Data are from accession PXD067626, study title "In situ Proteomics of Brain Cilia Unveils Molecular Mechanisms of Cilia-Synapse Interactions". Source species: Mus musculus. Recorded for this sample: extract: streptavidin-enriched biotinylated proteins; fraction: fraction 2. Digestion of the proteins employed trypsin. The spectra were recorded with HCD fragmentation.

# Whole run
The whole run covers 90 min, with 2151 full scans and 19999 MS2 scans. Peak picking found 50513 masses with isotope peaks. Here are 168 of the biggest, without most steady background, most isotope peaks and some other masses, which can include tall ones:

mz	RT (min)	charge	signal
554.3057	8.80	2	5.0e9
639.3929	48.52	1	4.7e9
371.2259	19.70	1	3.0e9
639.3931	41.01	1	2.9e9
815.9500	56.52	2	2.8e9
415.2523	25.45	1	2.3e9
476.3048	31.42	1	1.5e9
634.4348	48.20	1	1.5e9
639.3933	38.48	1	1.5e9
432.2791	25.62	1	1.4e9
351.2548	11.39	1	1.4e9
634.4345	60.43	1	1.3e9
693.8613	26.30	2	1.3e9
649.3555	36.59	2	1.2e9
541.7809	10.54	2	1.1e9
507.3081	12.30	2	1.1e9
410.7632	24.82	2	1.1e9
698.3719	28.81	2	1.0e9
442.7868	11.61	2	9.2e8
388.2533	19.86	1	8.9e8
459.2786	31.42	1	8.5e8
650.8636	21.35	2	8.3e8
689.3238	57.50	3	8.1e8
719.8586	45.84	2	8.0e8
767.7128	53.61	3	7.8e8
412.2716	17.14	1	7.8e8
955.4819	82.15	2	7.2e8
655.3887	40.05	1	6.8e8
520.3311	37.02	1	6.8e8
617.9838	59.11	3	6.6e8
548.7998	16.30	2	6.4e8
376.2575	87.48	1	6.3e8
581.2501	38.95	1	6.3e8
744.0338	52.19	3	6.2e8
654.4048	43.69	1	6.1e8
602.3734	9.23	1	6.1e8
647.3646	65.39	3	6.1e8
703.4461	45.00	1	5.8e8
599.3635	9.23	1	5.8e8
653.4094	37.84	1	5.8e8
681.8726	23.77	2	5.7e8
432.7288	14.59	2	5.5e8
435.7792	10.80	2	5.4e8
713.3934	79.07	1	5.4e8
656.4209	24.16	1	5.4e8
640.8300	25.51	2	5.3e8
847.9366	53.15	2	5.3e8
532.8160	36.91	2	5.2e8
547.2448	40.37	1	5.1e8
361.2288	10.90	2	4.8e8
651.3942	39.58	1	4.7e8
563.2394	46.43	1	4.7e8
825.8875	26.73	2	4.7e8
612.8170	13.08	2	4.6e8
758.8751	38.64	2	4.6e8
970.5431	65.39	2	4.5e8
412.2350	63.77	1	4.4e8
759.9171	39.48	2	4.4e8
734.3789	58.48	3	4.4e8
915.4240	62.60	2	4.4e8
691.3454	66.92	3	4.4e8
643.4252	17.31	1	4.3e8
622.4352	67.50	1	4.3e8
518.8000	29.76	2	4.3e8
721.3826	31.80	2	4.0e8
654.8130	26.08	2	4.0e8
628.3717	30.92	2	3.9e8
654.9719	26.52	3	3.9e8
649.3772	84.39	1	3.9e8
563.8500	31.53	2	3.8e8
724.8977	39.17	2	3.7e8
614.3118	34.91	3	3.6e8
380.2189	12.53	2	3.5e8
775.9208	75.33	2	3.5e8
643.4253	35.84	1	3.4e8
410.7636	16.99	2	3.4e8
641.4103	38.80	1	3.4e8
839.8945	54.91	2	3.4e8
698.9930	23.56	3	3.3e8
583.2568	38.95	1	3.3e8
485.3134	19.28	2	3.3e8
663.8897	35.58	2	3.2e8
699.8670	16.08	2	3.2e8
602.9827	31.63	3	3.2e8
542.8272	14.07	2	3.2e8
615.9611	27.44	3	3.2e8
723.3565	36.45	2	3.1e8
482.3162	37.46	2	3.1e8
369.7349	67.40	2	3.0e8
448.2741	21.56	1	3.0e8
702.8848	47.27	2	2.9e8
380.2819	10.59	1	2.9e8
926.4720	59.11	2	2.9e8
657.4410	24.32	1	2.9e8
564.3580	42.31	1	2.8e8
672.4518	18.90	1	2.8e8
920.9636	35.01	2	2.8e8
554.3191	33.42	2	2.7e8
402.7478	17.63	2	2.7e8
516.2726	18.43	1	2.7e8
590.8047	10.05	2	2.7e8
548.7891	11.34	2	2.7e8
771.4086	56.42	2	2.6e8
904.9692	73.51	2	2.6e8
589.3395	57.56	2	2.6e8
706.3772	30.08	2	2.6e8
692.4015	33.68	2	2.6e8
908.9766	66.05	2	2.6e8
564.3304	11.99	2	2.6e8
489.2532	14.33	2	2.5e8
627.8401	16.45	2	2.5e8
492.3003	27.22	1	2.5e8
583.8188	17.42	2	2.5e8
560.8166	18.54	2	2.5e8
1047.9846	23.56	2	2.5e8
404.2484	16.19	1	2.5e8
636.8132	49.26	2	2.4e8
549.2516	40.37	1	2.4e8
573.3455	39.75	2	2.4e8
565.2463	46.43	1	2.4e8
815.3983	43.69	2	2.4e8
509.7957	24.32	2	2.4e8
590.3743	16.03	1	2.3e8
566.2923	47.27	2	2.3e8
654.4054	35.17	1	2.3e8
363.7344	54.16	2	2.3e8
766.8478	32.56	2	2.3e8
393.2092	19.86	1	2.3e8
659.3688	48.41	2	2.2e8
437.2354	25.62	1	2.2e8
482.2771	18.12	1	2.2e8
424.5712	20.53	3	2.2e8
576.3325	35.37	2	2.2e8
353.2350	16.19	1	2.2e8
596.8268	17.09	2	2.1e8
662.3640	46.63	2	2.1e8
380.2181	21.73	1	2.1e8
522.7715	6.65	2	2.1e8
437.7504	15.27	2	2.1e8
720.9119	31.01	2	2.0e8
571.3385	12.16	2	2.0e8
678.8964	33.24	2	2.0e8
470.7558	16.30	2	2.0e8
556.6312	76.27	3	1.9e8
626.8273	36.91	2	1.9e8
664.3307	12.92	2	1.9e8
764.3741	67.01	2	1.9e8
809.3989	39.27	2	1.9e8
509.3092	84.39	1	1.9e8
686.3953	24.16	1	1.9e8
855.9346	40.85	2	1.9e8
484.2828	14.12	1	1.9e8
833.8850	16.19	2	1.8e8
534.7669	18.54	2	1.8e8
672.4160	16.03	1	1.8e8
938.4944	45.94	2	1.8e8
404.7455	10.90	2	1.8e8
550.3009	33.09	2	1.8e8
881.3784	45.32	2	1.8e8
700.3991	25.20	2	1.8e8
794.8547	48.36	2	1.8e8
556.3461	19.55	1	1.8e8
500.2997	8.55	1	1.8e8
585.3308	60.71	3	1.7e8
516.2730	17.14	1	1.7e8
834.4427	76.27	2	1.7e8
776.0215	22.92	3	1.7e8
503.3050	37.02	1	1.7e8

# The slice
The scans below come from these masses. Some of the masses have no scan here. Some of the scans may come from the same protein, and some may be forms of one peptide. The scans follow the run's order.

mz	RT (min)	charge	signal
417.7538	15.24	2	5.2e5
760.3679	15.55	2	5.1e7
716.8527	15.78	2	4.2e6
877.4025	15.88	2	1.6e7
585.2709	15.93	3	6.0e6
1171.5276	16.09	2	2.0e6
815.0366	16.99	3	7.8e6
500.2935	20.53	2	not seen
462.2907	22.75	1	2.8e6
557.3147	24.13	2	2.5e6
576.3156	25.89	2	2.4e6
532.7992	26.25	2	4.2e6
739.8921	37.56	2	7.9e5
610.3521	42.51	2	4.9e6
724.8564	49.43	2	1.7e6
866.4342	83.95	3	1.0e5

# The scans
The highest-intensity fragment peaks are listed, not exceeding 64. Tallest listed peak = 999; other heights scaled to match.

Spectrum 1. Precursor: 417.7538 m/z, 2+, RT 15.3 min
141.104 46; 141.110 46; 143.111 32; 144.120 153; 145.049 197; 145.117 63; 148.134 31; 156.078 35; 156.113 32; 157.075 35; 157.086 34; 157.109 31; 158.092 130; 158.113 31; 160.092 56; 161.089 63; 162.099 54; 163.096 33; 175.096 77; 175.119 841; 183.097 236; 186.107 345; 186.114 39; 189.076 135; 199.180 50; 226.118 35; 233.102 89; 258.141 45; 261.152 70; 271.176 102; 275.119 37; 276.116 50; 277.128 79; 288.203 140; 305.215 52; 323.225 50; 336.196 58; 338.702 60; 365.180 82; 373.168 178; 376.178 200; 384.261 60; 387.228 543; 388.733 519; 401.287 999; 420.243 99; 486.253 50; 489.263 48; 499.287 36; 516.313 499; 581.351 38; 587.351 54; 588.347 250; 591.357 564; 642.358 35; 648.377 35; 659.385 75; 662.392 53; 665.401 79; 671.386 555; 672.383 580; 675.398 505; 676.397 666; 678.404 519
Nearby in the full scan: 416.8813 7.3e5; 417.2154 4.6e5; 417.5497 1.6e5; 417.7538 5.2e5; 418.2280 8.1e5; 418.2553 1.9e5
Peak assignments: none
What it could be: no confident match

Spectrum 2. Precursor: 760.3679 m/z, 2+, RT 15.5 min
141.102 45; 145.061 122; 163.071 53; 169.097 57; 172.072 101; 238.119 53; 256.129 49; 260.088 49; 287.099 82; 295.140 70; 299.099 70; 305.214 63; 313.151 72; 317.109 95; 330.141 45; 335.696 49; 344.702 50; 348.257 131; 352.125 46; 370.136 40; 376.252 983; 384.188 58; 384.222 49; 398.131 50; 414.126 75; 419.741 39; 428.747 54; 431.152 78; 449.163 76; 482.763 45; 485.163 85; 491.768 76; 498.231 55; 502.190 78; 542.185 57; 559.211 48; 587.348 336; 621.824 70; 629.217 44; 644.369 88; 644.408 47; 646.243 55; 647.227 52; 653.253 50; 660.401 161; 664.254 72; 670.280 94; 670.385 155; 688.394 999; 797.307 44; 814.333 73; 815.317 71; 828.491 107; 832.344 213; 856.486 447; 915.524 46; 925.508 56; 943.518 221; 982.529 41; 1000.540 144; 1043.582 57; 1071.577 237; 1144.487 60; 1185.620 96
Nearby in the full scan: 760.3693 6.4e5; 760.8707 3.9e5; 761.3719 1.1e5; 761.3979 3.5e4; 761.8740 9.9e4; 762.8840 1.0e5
Peak assignments: 163.071 y2; 449.163 y5; 664.254 y8; 832.344 y10; 1144.487 y13; 376.252 b1; 587.348 b3; 688.394 b4; 856.486 b6; 943.518 b7; 1000.540 b8; 1071.577 b9; 1185.620 b10; 145.061 y2-H2O; 260.088 y3-H2O; 317.109 y4-H2O; 431.152 y5-H2O; 502.190 y6-H2O; 559.211 y7-H2O; 646.243 y8-H2O; 647.227 y8-NH3; 814.333 y10-H2O; 815.317 y10-NH3; 670.385 b4-H2O; 925.508 b7-H2O; 982.529 b8-H2O; 348.257 a1; 660.401 a4; 828.491 a6; 915.524 a7; 1043.582 a9; 141.102 int PA-CO; 169.097 int PA; 172.072 int NG; 238.119 int PAS-H2O; 256.129 int PAS; 287.099 int NGD; 295.140 int PNT-H2O; 313.151 int PNT; 330.141 int SGAN; 384.188 int NTPA; 498.231 int PASGAN; 305.214 cleaved tag
What it could be: {"[TMTpro]-APNTPASGANGDGS": "99%"}
Protein: Protease 1 (P15636, Achromobacter lyticus), a common contaminant

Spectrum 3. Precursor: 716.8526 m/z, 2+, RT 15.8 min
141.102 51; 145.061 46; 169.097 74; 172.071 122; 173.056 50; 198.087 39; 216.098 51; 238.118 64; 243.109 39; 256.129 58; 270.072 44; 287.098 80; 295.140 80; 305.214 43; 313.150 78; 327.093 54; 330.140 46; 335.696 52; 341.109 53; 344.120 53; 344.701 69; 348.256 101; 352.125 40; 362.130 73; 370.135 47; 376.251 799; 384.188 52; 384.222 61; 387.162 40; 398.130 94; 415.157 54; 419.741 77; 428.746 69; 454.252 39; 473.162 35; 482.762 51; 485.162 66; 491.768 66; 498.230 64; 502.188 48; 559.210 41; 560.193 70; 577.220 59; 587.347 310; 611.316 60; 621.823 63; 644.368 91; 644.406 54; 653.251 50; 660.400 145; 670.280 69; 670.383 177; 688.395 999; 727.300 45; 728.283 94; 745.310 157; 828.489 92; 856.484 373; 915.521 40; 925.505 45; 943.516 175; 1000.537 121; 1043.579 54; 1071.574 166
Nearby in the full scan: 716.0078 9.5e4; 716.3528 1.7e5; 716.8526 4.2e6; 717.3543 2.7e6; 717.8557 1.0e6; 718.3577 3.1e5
Compared with scan 2, this peptide measures about 87.03 Da lighter. Recurring here: that scan's b1, b3, b4, b6, b7, b8 and b9. Shifted by that mass: scan 2's y5 to 362.130 (y4 here), y8 to 577.220 (y7 here), y10 to 745.310 (y9 here).
Peak assignments: 362.130 y4; 577.220 y7; 745.310 y9; 376.251 b1; 587.347 b3; 688.395 b4; 856.484 b6; 943.516 b7; 1000.537 b8; 1071.574 b9; 173.056 y2-H2O; 344.120 y4-H2O; 415.157 y5-H2O; 473.162 y6-NH3; 559.210 y7-H2O; 560.193 y7-NH3; 727.300 y9-H2O; 728.283 y9-NH3; 670.383 b4-H2O; 925.505 b7-H2O; 348.256 a1; 660.400 a4; 828.489 a6; 915.521 a7; 1043.579 a9; 141.102 int PA-CO; 145.061 int SG; 169.097 int PA; 172.071 int NG; 198.087 int NT-H2O; 216.098 int NT; 238.118 int PAS-H2O; 243.109 int GAN; 256.129 int PAS; 287.098 int NGD; 295.140 int PNT-H2O; 313.150 int PNT; 330.140 int SGAN; 384.188 int NTPA; 498.230 int PASGAN; 305.214 cleaved tag
What it could be: {"[TMTpro]-APNTPASGANGDG": "99%"}
Protein: Protease 1 (P15636, Achromobacter lyticus), a common contaminant

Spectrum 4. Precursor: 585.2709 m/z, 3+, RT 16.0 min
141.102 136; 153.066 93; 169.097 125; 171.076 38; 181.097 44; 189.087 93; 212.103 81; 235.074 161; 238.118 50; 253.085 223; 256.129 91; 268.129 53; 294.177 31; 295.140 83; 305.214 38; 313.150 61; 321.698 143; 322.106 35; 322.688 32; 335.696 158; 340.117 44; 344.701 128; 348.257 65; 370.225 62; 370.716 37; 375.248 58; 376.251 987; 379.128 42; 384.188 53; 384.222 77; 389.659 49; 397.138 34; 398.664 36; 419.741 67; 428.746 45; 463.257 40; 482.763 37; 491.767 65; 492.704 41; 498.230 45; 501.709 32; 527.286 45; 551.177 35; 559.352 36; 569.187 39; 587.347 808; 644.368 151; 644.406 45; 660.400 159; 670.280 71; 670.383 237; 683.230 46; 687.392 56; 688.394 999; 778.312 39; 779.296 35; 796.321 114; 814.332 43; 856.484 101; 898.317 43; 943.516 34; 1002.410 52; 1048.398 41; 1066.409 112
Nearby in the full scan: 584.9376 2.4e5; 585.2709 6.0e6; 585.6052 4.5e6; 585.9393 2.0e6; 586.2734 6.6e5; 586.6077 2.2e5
Compared with scan 2, this peptide measures about 234.07 Da heavier. Recurring here: that scan's b1, b3, b4, b6 and b7. Moved by the same mass: that scan's y2 to 397.138 (y4 here), y5 to 683.230 (y7 here), y8 to 898.317 (y10 here), y10 to 1066.409 (y12 here).
Peak assignments: 253.085 y2; 340.117 y3; 397.138 y4; 569.187 y6; 683.230 y7; 898.317 y10; 1066.409 y12; 376.251 b1; 587.347 b3; 688.394 b4; 856.484 b6; 943.516 b7; 189.087 y2-CH4SO; 235.074 y2-H2O; 322.106 y3-H2O; 379.128 y4-H2O; 551.177 y6-H2O; 1002.410 y12-CH4SO; 1048.398 y12-H2O; 670.383 b4-H2O; 348.257 a1; 559.352 a3; 660.400 a4; 141.102 int PA-CO; 169.097 int PA; 212.103 int PN; 238.118 int PAS-H2O; 256.129 int PAS; 295.140 int PNT-H2O; 313.150 int PNT; 384.188 int NTPA; 498.230 int PASGAN; 305.214 cleaved tag
What it could be: {"[TMTpro]-APNTPASGANGDGSM[Oxidation]S": "99%"}
Protein: Protease 1 (P15636, Achromobacter lyticus), a common contaminant

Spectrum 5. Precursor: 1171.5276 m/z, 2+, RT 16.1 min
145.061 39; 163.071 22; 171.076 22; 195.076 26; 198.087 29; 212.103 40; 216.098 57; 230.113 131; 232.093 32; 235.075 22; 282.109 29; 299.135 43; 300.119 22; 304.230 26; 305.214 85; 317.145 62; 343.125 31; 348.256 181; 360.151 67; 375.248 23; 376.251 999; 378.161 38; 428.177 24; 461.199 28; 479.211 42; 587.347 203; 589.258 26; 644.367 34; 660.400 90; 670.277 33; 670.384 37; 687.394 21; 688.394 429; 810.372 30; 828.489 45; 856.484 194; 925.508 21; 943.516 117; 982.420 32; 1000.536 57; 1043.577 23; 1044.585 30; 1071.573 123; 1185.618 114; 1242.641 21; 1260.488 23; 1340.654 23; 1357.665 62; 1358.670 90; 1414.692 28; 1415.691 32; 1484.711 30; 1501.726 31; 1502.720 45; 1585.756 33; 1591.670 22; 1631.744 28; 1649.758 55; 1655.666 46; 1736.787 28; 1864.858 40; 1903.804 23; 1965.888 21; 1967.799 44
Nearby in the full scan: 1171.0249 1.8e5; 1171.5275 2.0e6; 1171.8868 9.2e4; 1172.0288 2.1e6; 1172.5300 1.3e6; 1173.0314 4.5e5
Relative to scan 4, this peptide measures about 588.25 Da heavier. The peaks in common include scan 4's b1, b3, b4, b6 and b7.
Peak assignments: 163.071 y2; 378.161 y4; 479.211 y5; 376.251 b1; 587.347 b3; 688.394 b4; 856.484 b6; 943.516 b7; 1000.536 b8; 1071.573 b9; 1185.618 b10; 1242.641 b11; 1357.665 b12; 1414.692 b13; 1501.726 b14; 145.061 y2-H2O; 232.093 y3-H2O; 360.151 y4-H2O; 461.199 y5-H2O; 589.258 y6-H2O; 670.384 b4-H2O; 925.508 b7-H2O; 348.256 a1; 660.400 a4; 828.489 a6; 1043.577 a9; 198.087 int NT-H2O; 212.103 int PN; 216.098 int NT; 230.113 int QT; 235.075 int SM[Oxidation]; 299.135 int SQT-H2O; 317.145 int SQT; 305.214 cleaved tag; 1044.585 a9 isotope; 1358.670 b12 isotope; 1415.691 b13 isotope; 1502.720 b14 isotope
What it could be: {"[TMTpro]-APNTPASGANGDGSM[Oxidation]SQTQSGS": "99%"}
Protein: Protease 1 (P15636, Achromobacter lyticus), a common contaminant

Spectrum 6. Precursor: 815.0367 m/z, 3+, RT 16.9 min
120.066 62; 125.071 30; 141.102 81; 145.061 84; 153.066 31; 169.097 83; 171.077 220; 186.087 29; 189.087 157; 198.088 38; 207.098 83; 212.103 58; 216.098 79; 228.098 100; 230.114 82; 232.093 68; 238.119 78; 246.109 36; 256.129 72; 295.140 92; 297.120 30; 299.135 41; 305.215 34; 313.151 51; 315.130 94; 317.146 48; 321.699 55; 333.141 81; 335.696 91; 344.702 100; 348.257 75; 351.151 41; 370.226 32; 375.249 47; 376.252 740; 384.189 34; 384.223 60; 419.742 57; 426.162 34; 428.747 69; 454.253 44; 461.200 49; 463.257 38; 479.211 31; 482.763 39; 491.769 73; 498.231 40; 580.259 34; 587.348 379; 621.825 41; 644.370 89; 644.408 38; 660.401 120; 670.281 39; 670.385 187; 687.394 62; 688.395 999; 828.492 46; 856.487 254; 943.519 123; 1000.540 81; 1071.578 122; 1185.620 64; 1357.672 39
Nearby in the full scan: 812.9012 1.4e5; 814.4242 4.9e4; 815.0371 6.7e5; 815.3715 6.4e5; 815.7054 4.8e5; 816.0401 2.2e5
Against scan 5, the neutral mass is about 101.05 Da heavier. Recurring here: that scan's b3, b4, b6, b7, b8, b9, b10 and b12. Shifted by that mass: scan 5's y4 to 479.211 (y5 here), y5 to 580.259 (y6 here).
Peak assignments: 120.066 y1; 207.098 y2; 351.151 y4; 479.211 y5; 580.259 y6; 376.252 b1; 587.348 b3; 688.395 b4; 856.487 b6; 943.519 b7; 1000.540 b8; 1071.578 b9; 1185.620 b10; 1357.672 b12; 189.087 y2-H2O; 246.109 y3-H2O; 333.141 y4-H2O; 461.200 y5-H2O; 670.385 b4-H2O; 348.257 a1; 660.401 a4; 828.492 a6; 141.102 int PA-CO; 145.061 int SG; 169.097 int PA; 186.087 int AN; 198.088 int NT-H2O; 212.103 int PN; 216.098 int NT; 230.114 int QT; 232.093 int SGS; 238.119 int PAS-H2O; 256.129 int PAS; 295.140 int PNT-H2O; 299.135 int SQT-H2O; 313.151 int PNT; 317.146 int SQT; 384.189 int NTPA; 498.231 int PASGAN; 305.215 cleaved tag
What it could be: {"[TMTpro]-APNTPASGANGDGSM[Oxidation]SQTQSGST": "99%"}
Protein: Protease 1 (P15636, Achromobacter lyticus), a common contaminant

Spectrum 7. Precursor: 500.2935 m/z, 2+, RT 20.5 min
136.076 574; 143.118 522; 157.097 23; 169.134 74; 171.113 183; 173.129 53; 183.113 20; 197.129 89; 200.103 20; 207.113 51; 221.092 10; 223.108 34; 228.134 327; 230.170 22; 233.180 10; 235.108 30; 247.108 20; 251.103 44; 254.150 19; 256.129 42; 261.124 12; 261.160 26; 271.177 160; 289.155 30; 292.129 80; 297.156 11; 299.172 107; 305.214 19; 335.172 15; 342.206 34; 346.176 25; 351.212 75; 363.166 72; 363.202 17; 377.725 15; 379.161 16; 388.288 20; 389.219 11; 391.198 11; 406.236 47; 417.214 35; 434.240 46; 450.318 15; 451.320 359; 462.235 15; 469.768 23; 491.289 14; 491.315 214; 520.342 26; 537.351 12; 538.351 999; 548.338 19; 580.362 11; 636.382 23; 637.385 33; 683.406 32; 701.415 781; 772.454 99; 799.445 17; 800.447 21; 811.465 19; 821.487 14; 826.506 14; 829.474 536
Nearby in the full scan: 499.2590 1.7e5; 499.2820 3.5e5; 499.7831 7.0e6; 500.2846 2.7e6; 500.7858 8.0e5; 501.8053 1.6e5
Peak assignments: 451.320 y1; 538.351 y2; 701.415 y3; 772.454 y4; 829.474 y5; 171.113 b2; 228.134 b3; 299.172 b4; 462.235 b5; 520.342 y2-H2O; 683.406 y3-H2O; 377.725 y4-H2O²⁺; 811.465 y5-H2O; 406.236 y5-H2O²⁺; 143.118 a2; 271.177 a4; 434.240 a5; 491.289 precursor-H2O²⁺; 157.097 int VG; 207.113 int AY-CO; 223.108 int YS-CO; 235.108 int AY; 251.103 int YS; 292.129 int GAY; 379.161 int GAYS; 391.198 int VGAY; 136.076 Y immonium; 305.214 cleaved tag
What it could be: {"AVGAYSK[TMTpro]": "98%"}
Protein: Protease 1 (P15636, Achromobacter lyticus), a common contaminant

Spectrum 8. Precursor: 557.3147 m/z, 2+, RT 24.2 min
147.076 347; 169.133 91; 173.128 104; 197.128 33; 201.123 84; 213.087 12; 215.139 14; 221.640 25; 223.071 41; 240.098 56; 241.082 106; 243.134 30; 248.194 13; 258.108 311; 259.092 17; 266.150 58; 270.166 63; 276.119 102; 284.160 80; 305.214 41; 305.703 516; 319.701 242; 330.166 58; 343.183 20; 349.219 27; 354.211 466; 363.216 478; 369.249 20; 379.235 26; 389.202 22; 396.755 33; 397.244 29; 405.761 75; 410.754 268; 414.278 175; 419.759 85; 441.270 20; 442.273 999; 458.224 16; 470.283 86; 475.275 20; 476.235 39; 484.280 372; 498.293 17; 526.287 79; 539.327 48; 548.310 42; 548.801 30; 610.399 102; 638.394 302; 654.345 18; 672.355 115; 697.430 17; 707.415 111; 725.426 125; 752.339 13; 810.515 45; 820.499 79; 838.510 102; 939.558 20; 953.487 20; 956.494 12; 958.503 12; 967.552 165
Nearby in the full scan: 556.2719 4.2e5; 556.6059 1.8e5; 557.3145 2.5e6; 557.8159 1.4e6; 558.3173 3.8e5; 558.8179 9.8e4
Peak assignments: 147.076 y1; 276.119 y2; 389.202 y3; 476.235 y4; 672.355 y6; 442.273 b1; 539.327 b2; 638.394 b3; 725.426 b4; 363.216 b4²⁺; 838.510 b5; 419.759 b5²⁺; 967.552 b6; 484.280 b6²⁺; 258.108 y2-H2O; 259.092 y2-NH3; 458.224 y4-H2O; 654.345 y6-H2O; 707.415 b4-H2O; 354.211 b4-H2O²⁺; 820.499 b5-H2O; 410.754 b5-H2O²⁺; 475.275 b6-H2O²⁺; 414.278 a1; 610.399 a3; 697.430 a4; 810.515 a5; 939.558 a6; 548.310 precursor-H2O²⁺; 548.801 precursor-NH3²⁺; 169.133 int PV-CO; 173.128 int SL-CO; 197.128 int PV; 201.123 int SL; 215.139 int LE-CO; 243.134 int LE; 266.150 int PVS-H2O; 284.160 int PVS; 330.166 int SLE; 397.244 int PVSL; 526.287 int PVSLE; 305.214 cleaved tag
What it could be: {"[TMTpro]-HPVSLEQ": "99%"}
Protein: 26S proteasome non-ATPase regulatory subunit 8 (Psmd8, Q9CX56)

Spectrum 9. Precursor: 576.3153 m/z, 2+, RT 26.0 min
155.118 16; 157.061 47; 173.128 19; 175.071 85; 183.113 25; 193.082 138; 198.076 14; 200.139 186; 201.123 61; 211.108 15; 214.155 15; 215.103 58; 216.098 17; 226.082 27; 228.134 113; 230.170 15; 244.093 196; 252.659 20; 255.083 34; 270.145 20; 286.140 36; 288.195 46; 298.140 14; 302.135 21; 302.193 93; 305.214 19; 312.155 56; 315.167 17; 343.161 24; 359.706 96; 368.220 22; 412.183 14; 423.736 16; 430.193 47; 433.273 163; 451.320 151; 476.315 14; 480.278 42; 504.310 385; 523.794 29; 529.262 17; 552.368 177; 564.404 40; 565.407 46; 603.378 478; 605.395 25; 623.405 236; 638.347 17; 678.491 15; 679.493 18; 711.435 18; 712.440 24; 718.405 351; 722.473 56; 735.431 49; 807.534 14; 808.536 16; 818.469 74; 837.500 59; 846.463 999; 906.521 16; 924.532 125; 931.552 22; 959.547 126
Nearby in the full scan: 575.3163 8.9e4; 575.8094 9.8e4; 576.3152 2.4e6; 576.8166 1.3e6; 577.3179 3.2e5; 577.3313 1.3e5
Peak assignments: 193.082 y2; 433.273 b1; 504.310 b2; 603.378 b3; 718.405 b4; 846.463 b5; 959.547 b6; 175.071 y2-H2O; 476.315 a2; 818.469 a5; 931.552 a6; 173.128 int IS-CO; 183.113 int IS-H2O; 201.123 int IS; 215.103 int VD; 216.098 int DQ-CO; 244.093 int DQ; 286.140 int AVD; 343.161 int VDQ; 305.214 cleaved tag
What it could be: {"[TMTpro]-QAVDQISS": "99%"}
Protein: Glycogen phosphorylase, brain form (Pygb, Q8CI94)

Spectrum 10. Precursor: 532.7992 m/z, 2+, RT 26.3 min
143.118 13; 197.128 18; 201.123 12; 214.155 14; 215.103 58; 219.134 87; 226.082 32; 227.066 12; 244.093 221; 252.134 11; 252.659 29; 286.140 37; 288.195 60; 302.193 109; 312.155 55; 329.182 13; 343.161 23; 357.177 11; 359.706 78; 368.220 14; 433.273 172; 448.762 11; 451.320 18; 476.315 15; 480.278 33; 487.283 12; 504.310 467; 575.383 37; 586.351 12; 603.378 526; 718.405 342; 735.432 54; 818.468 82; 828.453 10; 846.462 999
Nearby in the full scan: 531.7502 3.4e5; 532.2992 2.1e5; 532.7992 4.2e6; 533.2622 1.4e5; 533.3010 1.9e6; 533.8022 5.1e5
Compared with scan 9, the neutral mass is about 87.03 Da lighter. Recurring here: that scan's b1, b2, b3, b4 and b5.
Peak assignments: 219.134 y2; 433.273 b1; 504.310 b2; 603.378 b3; 718.405 b4; 846.462 b5; 201.123 y2-H2O; 329.182 y3-H2O; 487.283 b2-NH3; 586.351 b3-NH3; 828.453 b5-H2O; 476.315 a2; 575.383 a3; 818.468 a5; 215.103 int VD; 244.093 int DQ; 286.140 int AVD; 343.161 int VDQ; 357.177 int DQI
What it could be: {"[TMTpro]-QAVDQIS": "98%"}
Protein: Glycogen phosphorylase, brain form (Pygb, Q8CI94)

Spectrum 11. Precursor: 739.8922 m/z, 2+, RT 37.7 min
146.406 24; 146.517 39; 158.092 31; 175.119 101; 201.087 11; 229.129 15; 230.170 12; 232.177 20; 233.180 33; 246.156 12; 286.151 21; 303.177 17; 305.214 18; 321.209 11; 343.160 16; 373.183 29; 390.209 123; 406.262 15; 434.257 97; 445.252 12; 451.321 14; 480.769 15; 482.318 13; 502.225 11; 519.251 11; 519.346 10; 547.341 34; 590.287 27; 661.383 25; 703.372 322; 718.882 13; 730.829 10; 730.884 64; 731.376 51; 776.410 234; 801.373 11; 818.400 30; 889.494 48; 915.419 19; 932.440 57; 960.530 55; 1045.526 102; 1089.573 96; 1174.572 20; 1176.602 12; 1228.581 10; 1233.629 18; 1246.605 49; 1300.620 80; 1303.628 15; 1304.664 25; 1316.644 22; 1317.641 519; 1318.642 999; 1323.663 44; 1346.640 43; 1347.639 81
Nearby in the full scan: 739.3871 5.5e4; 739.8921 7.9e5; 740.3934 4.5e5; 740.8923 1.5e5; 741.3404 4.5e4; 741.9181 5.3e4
Peak assignments: 175.119 y1; 246.156 y2; 303.177 y3; 390.209 y4; 519.251 y5; 590.287 y6; 703.372 y7; 818.400 y8; 932.440 y9; 1045.526 y10; 434.257 b1; 547.341 b2; 661.383 b3; 776.410 b4; 889.494 b5; 960.530 b6; 1089.573 b7; 1176.602 b8; 1233.629 b9; 1304.664 b10; 158.092 y1-NH3; 229.129 y2-NH3; 286.151 y3-NH3; 373.183 y4-NH3; 502.225 y5-NH3; 801.373 y8-NH3; 915.419 y9-NH3; 406.262 a1; 519.346 a2; 730.884 precursor-H2O²⁺; 731.376 precursor-NH3²⁺; 201.087 int AE; 343.160 int IND; 305.214 cleaved tag
What it could be: {"[TMTpro]-EINDLAESGAR": "99%"}
Protein: Ryanodine receptor 3 (Ryr3, A2AGL3)

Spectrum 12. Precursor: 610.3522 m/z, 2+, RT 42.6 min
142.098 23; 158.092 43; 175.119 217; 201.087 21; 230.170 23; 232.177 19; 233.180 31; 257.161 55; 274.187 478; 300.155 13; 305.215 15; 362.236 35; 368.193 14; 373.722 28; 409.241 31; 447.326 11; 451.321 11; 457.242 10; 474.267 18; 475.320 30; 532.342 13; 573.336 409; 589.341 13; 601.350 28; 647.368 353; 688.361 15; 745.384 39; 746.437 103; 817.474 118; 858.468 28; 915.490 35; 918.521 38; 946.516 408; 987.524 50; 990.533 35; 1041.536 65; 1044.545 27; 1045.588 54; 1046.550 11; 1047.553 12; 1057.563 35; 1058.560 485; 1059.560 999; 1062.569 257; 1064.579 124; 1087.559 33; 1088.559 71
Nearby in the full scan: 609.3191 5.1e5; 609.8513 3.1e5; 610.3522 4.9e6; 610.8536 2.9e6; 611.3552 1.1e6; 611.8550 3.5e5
Peak assignments: 175.119 y1; 274.187 y2; 474.267 y4; 573.336 y5; 688.361 y6; 745.384 y7; 858.468 y8; 362.236 b1; 475.320 b2; 532.342 b3; 647.368 b4; 746.437 b5; 817.474 b6; 946.516 b7; 1045.588 b8; 158.092 y1-NH3; 257.161 y2-NH3; 457.242 y4-NH3; 447.326 a2; 918.521 a7; 601.350 precursor-H2O²⁺; 201.087 int AE; 300.155 int VAE; 305.215 cleaved tag
What it could be: {"[TMTpro]-GLGDVAEVR": "99%"}
Protein: Glycogen phosphorylase, brain form (Pygb, Q8CI94)

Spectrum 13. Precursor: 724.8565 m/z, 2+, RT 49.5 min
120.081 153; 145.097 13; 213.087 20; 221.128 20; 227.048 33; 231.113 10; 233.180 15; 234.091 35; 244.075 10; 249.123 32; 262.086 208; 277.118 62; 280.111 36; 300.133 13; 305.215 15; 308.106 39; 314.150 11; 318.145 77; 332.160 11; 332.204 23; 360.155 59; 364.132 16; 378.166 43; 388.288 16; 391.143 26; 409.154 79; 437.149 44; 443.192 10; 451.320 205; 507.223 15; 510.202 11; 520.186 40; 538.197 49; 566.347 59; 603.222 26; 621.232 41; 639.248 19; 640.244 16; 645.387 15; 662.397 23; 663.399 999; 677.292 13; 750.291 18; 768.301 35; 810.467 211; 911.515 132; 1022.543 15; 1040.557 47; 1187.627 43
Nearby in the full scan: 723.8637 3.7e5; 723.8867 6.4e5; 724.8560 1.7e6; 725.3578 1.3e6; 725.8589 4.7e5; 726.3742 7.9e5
Peak assignments: 451.320 y1; 566.347 y2; 663.399 y3; 810.467 y4; 911.515 y5; 1040.557 y6; 1187.627 y7; 262.086 b2; 409.154 b3; 538.197 b4; 639.248 b5; 645.387 y3-H2O; 1022.543 y6-H2O; 244.075 b2-H2O; 391.143 b3-H2O; 520.186 b4-H2O; 621.232 b5-H2O; 768.301 b6-H2O; 234.091 a2; 510.202 a4; 213.087 int PD; 221.128 int TF-CO; 231.113 int TF-H2O; 249.123 int TF; 277.118 int FE; 280.111 int C[Carbamidomethyl]F-CO; 308.106 int C[Carbamidomethyl]F; 360.155 int FPD; 378.166 int FET; 437.149 int C[Carbamidomethyl]FE; 120.081 F immonium; 305.215 cleaved tag
What it could be: {"TC[Carbamidomethyl]FETFPDK[TMTpro]": "99%"}
Protein: Glycogen phosphorylase, brain form (Pygb, Q8CI94)

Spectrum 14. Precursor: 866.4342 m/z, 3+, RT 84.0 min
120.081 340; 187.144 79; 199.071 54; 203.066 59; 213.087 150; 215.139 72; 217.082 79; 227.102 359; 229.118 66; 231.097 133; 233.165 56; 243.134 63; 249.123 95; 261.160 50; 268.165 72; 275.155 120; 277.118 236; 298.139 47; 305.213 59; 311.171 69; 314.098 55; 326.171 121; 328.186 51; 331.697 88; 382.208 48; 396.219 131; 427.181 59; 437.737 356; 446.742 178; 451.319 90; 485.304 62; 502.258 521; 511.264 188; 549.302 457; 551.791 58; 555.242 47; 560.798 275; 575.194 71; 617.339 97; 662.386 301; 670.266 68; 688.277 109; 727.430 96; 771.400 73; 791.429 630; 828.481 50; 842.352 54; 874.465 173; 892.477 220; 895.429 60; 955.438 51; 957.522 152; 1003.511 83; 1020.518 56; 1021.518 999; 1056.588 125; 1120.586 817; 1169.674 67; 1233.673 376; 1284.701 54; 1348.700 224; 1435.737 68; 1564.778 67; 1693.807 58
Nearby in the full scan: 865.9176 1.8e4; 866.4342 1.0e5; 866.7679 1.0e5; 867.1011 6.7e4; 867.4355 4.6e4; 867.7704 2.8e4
Peak assignments: 549.302 b2; 662.386 b3; 791.429 b4; 892.477 b5; 1021.518 b6; 1120.586 b7; 1233.673 b8; 1348.700 b9; 1435.737 b10; 1564.778 b11; 1693.807 b12; 227.102 y2-H2O; 485.304 b2-CH4SO; 727.430 b4-CH4SO; 828.481 b5-CH4SO; 874.465 b5-H2O; 957.522 b6-CH4SO; 1003.511 b6-H2O; 1056.588 b7-CH4SO; 1169.674 b8-CH4SO; 1284.701 b9-CH4SO; 187.144 int TI-CO; 199.071 int SE-H2O; 203.066 int DS; 213.087 int ET-H2O; 215.139 int TI; 217.082 int SE; 229.118 int EV; 231.097 int ET; 233.165 int IF-CO; 243.134 int LE; 249.123 int FE-CO; 261.160 int IF; 277.118 int FE; 328.186 int VLD; 120.081 F immonium; 305.213 cleaved tag
What it could be: {"[TMTpro]-PM[Oxidation]LETEVLDSEEGGLATIFEP": "98%"}
Protein: Exportin-5 (Xpo5, Q924C1)

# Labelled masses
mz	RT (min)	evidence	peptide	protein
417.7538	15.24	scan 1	no label	-
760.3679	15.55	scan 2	[TMTpro]-APNTPASGANGDGS	Protease 1 (P15636) of Achromobacter lyticus, a contaminant
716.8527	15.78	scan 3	[TMTpro]-APNTPASGANGDG	Protease 1 (P15636) of Achromobacter lyticus, a contaminant
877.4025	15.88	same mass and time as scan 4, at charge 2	[TMTpro]-APNTPASGANGDGSM[Oxidation]S	Protease 1 (P15636) of Achromobacter lyticus, a contaminant
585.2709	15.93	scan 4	[TMTpro]-APNTPASGANGDGSM[Oxidation]S	Protease 1 (P15636) of Achromobacter lyticus, a contaminant
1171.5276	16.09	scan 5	[TMTpro]-APNTPASGANGDGSM[Oxidation]SQTQSGS	Protease 1 (P15636) of Achromobacter lyticus, a contaminant
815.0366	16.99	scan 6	[TMTpro]-APNTPASGANGDGSM[Oxidation]SQTQSGST	Protease 1 (P15636) of Achromobacter lyticus, a contaminant
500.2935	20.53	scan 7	AVGAYSK[TMTpro]	Protease 1 (P15636) of Achromobacter lyticus, a contaminant
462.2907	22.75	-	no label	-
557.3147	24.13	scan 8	[TMTpro]-HPVSLEQ	Psmd8
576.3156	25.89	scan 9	[TMTpro]-QAVDQISS	Pygb
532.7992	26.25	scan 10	[TMTpro]-QAVDQIS	Pygb
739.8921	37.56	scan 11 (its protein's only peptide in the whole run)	[TMTpro]-EINDLAESGAR	Ryr3 (rests on one peptide)
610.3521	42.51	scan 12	[TMTpro]-GLGDVAEVR	Pygb
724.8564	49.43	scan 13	TC[Carbamidomethyl]FETFPDK[TMTpro]	Pygb
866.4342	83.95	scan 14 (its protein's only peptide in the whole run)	[TMTpro]-PM[Oxidation]LETEVLDSEEGGLATIFEP	Xpo5 (rests on one peptide)

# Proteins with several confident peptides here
- Scans 2, 3, 4, 5, 6 and 7: 6 peptides of Protease 1 (P15636, Achromobacter lyticus), a common contaminant. These scans cover residues 229-235 and 287-309 of its 653 residues.
- Scans 9, 10, 12 and 13: 4 peptides of Glycogen phosphorylase, brain form (Pygb, Q8CI94). These scans cover residues 21-29, 325-333 and 741-748 of its 843 residues.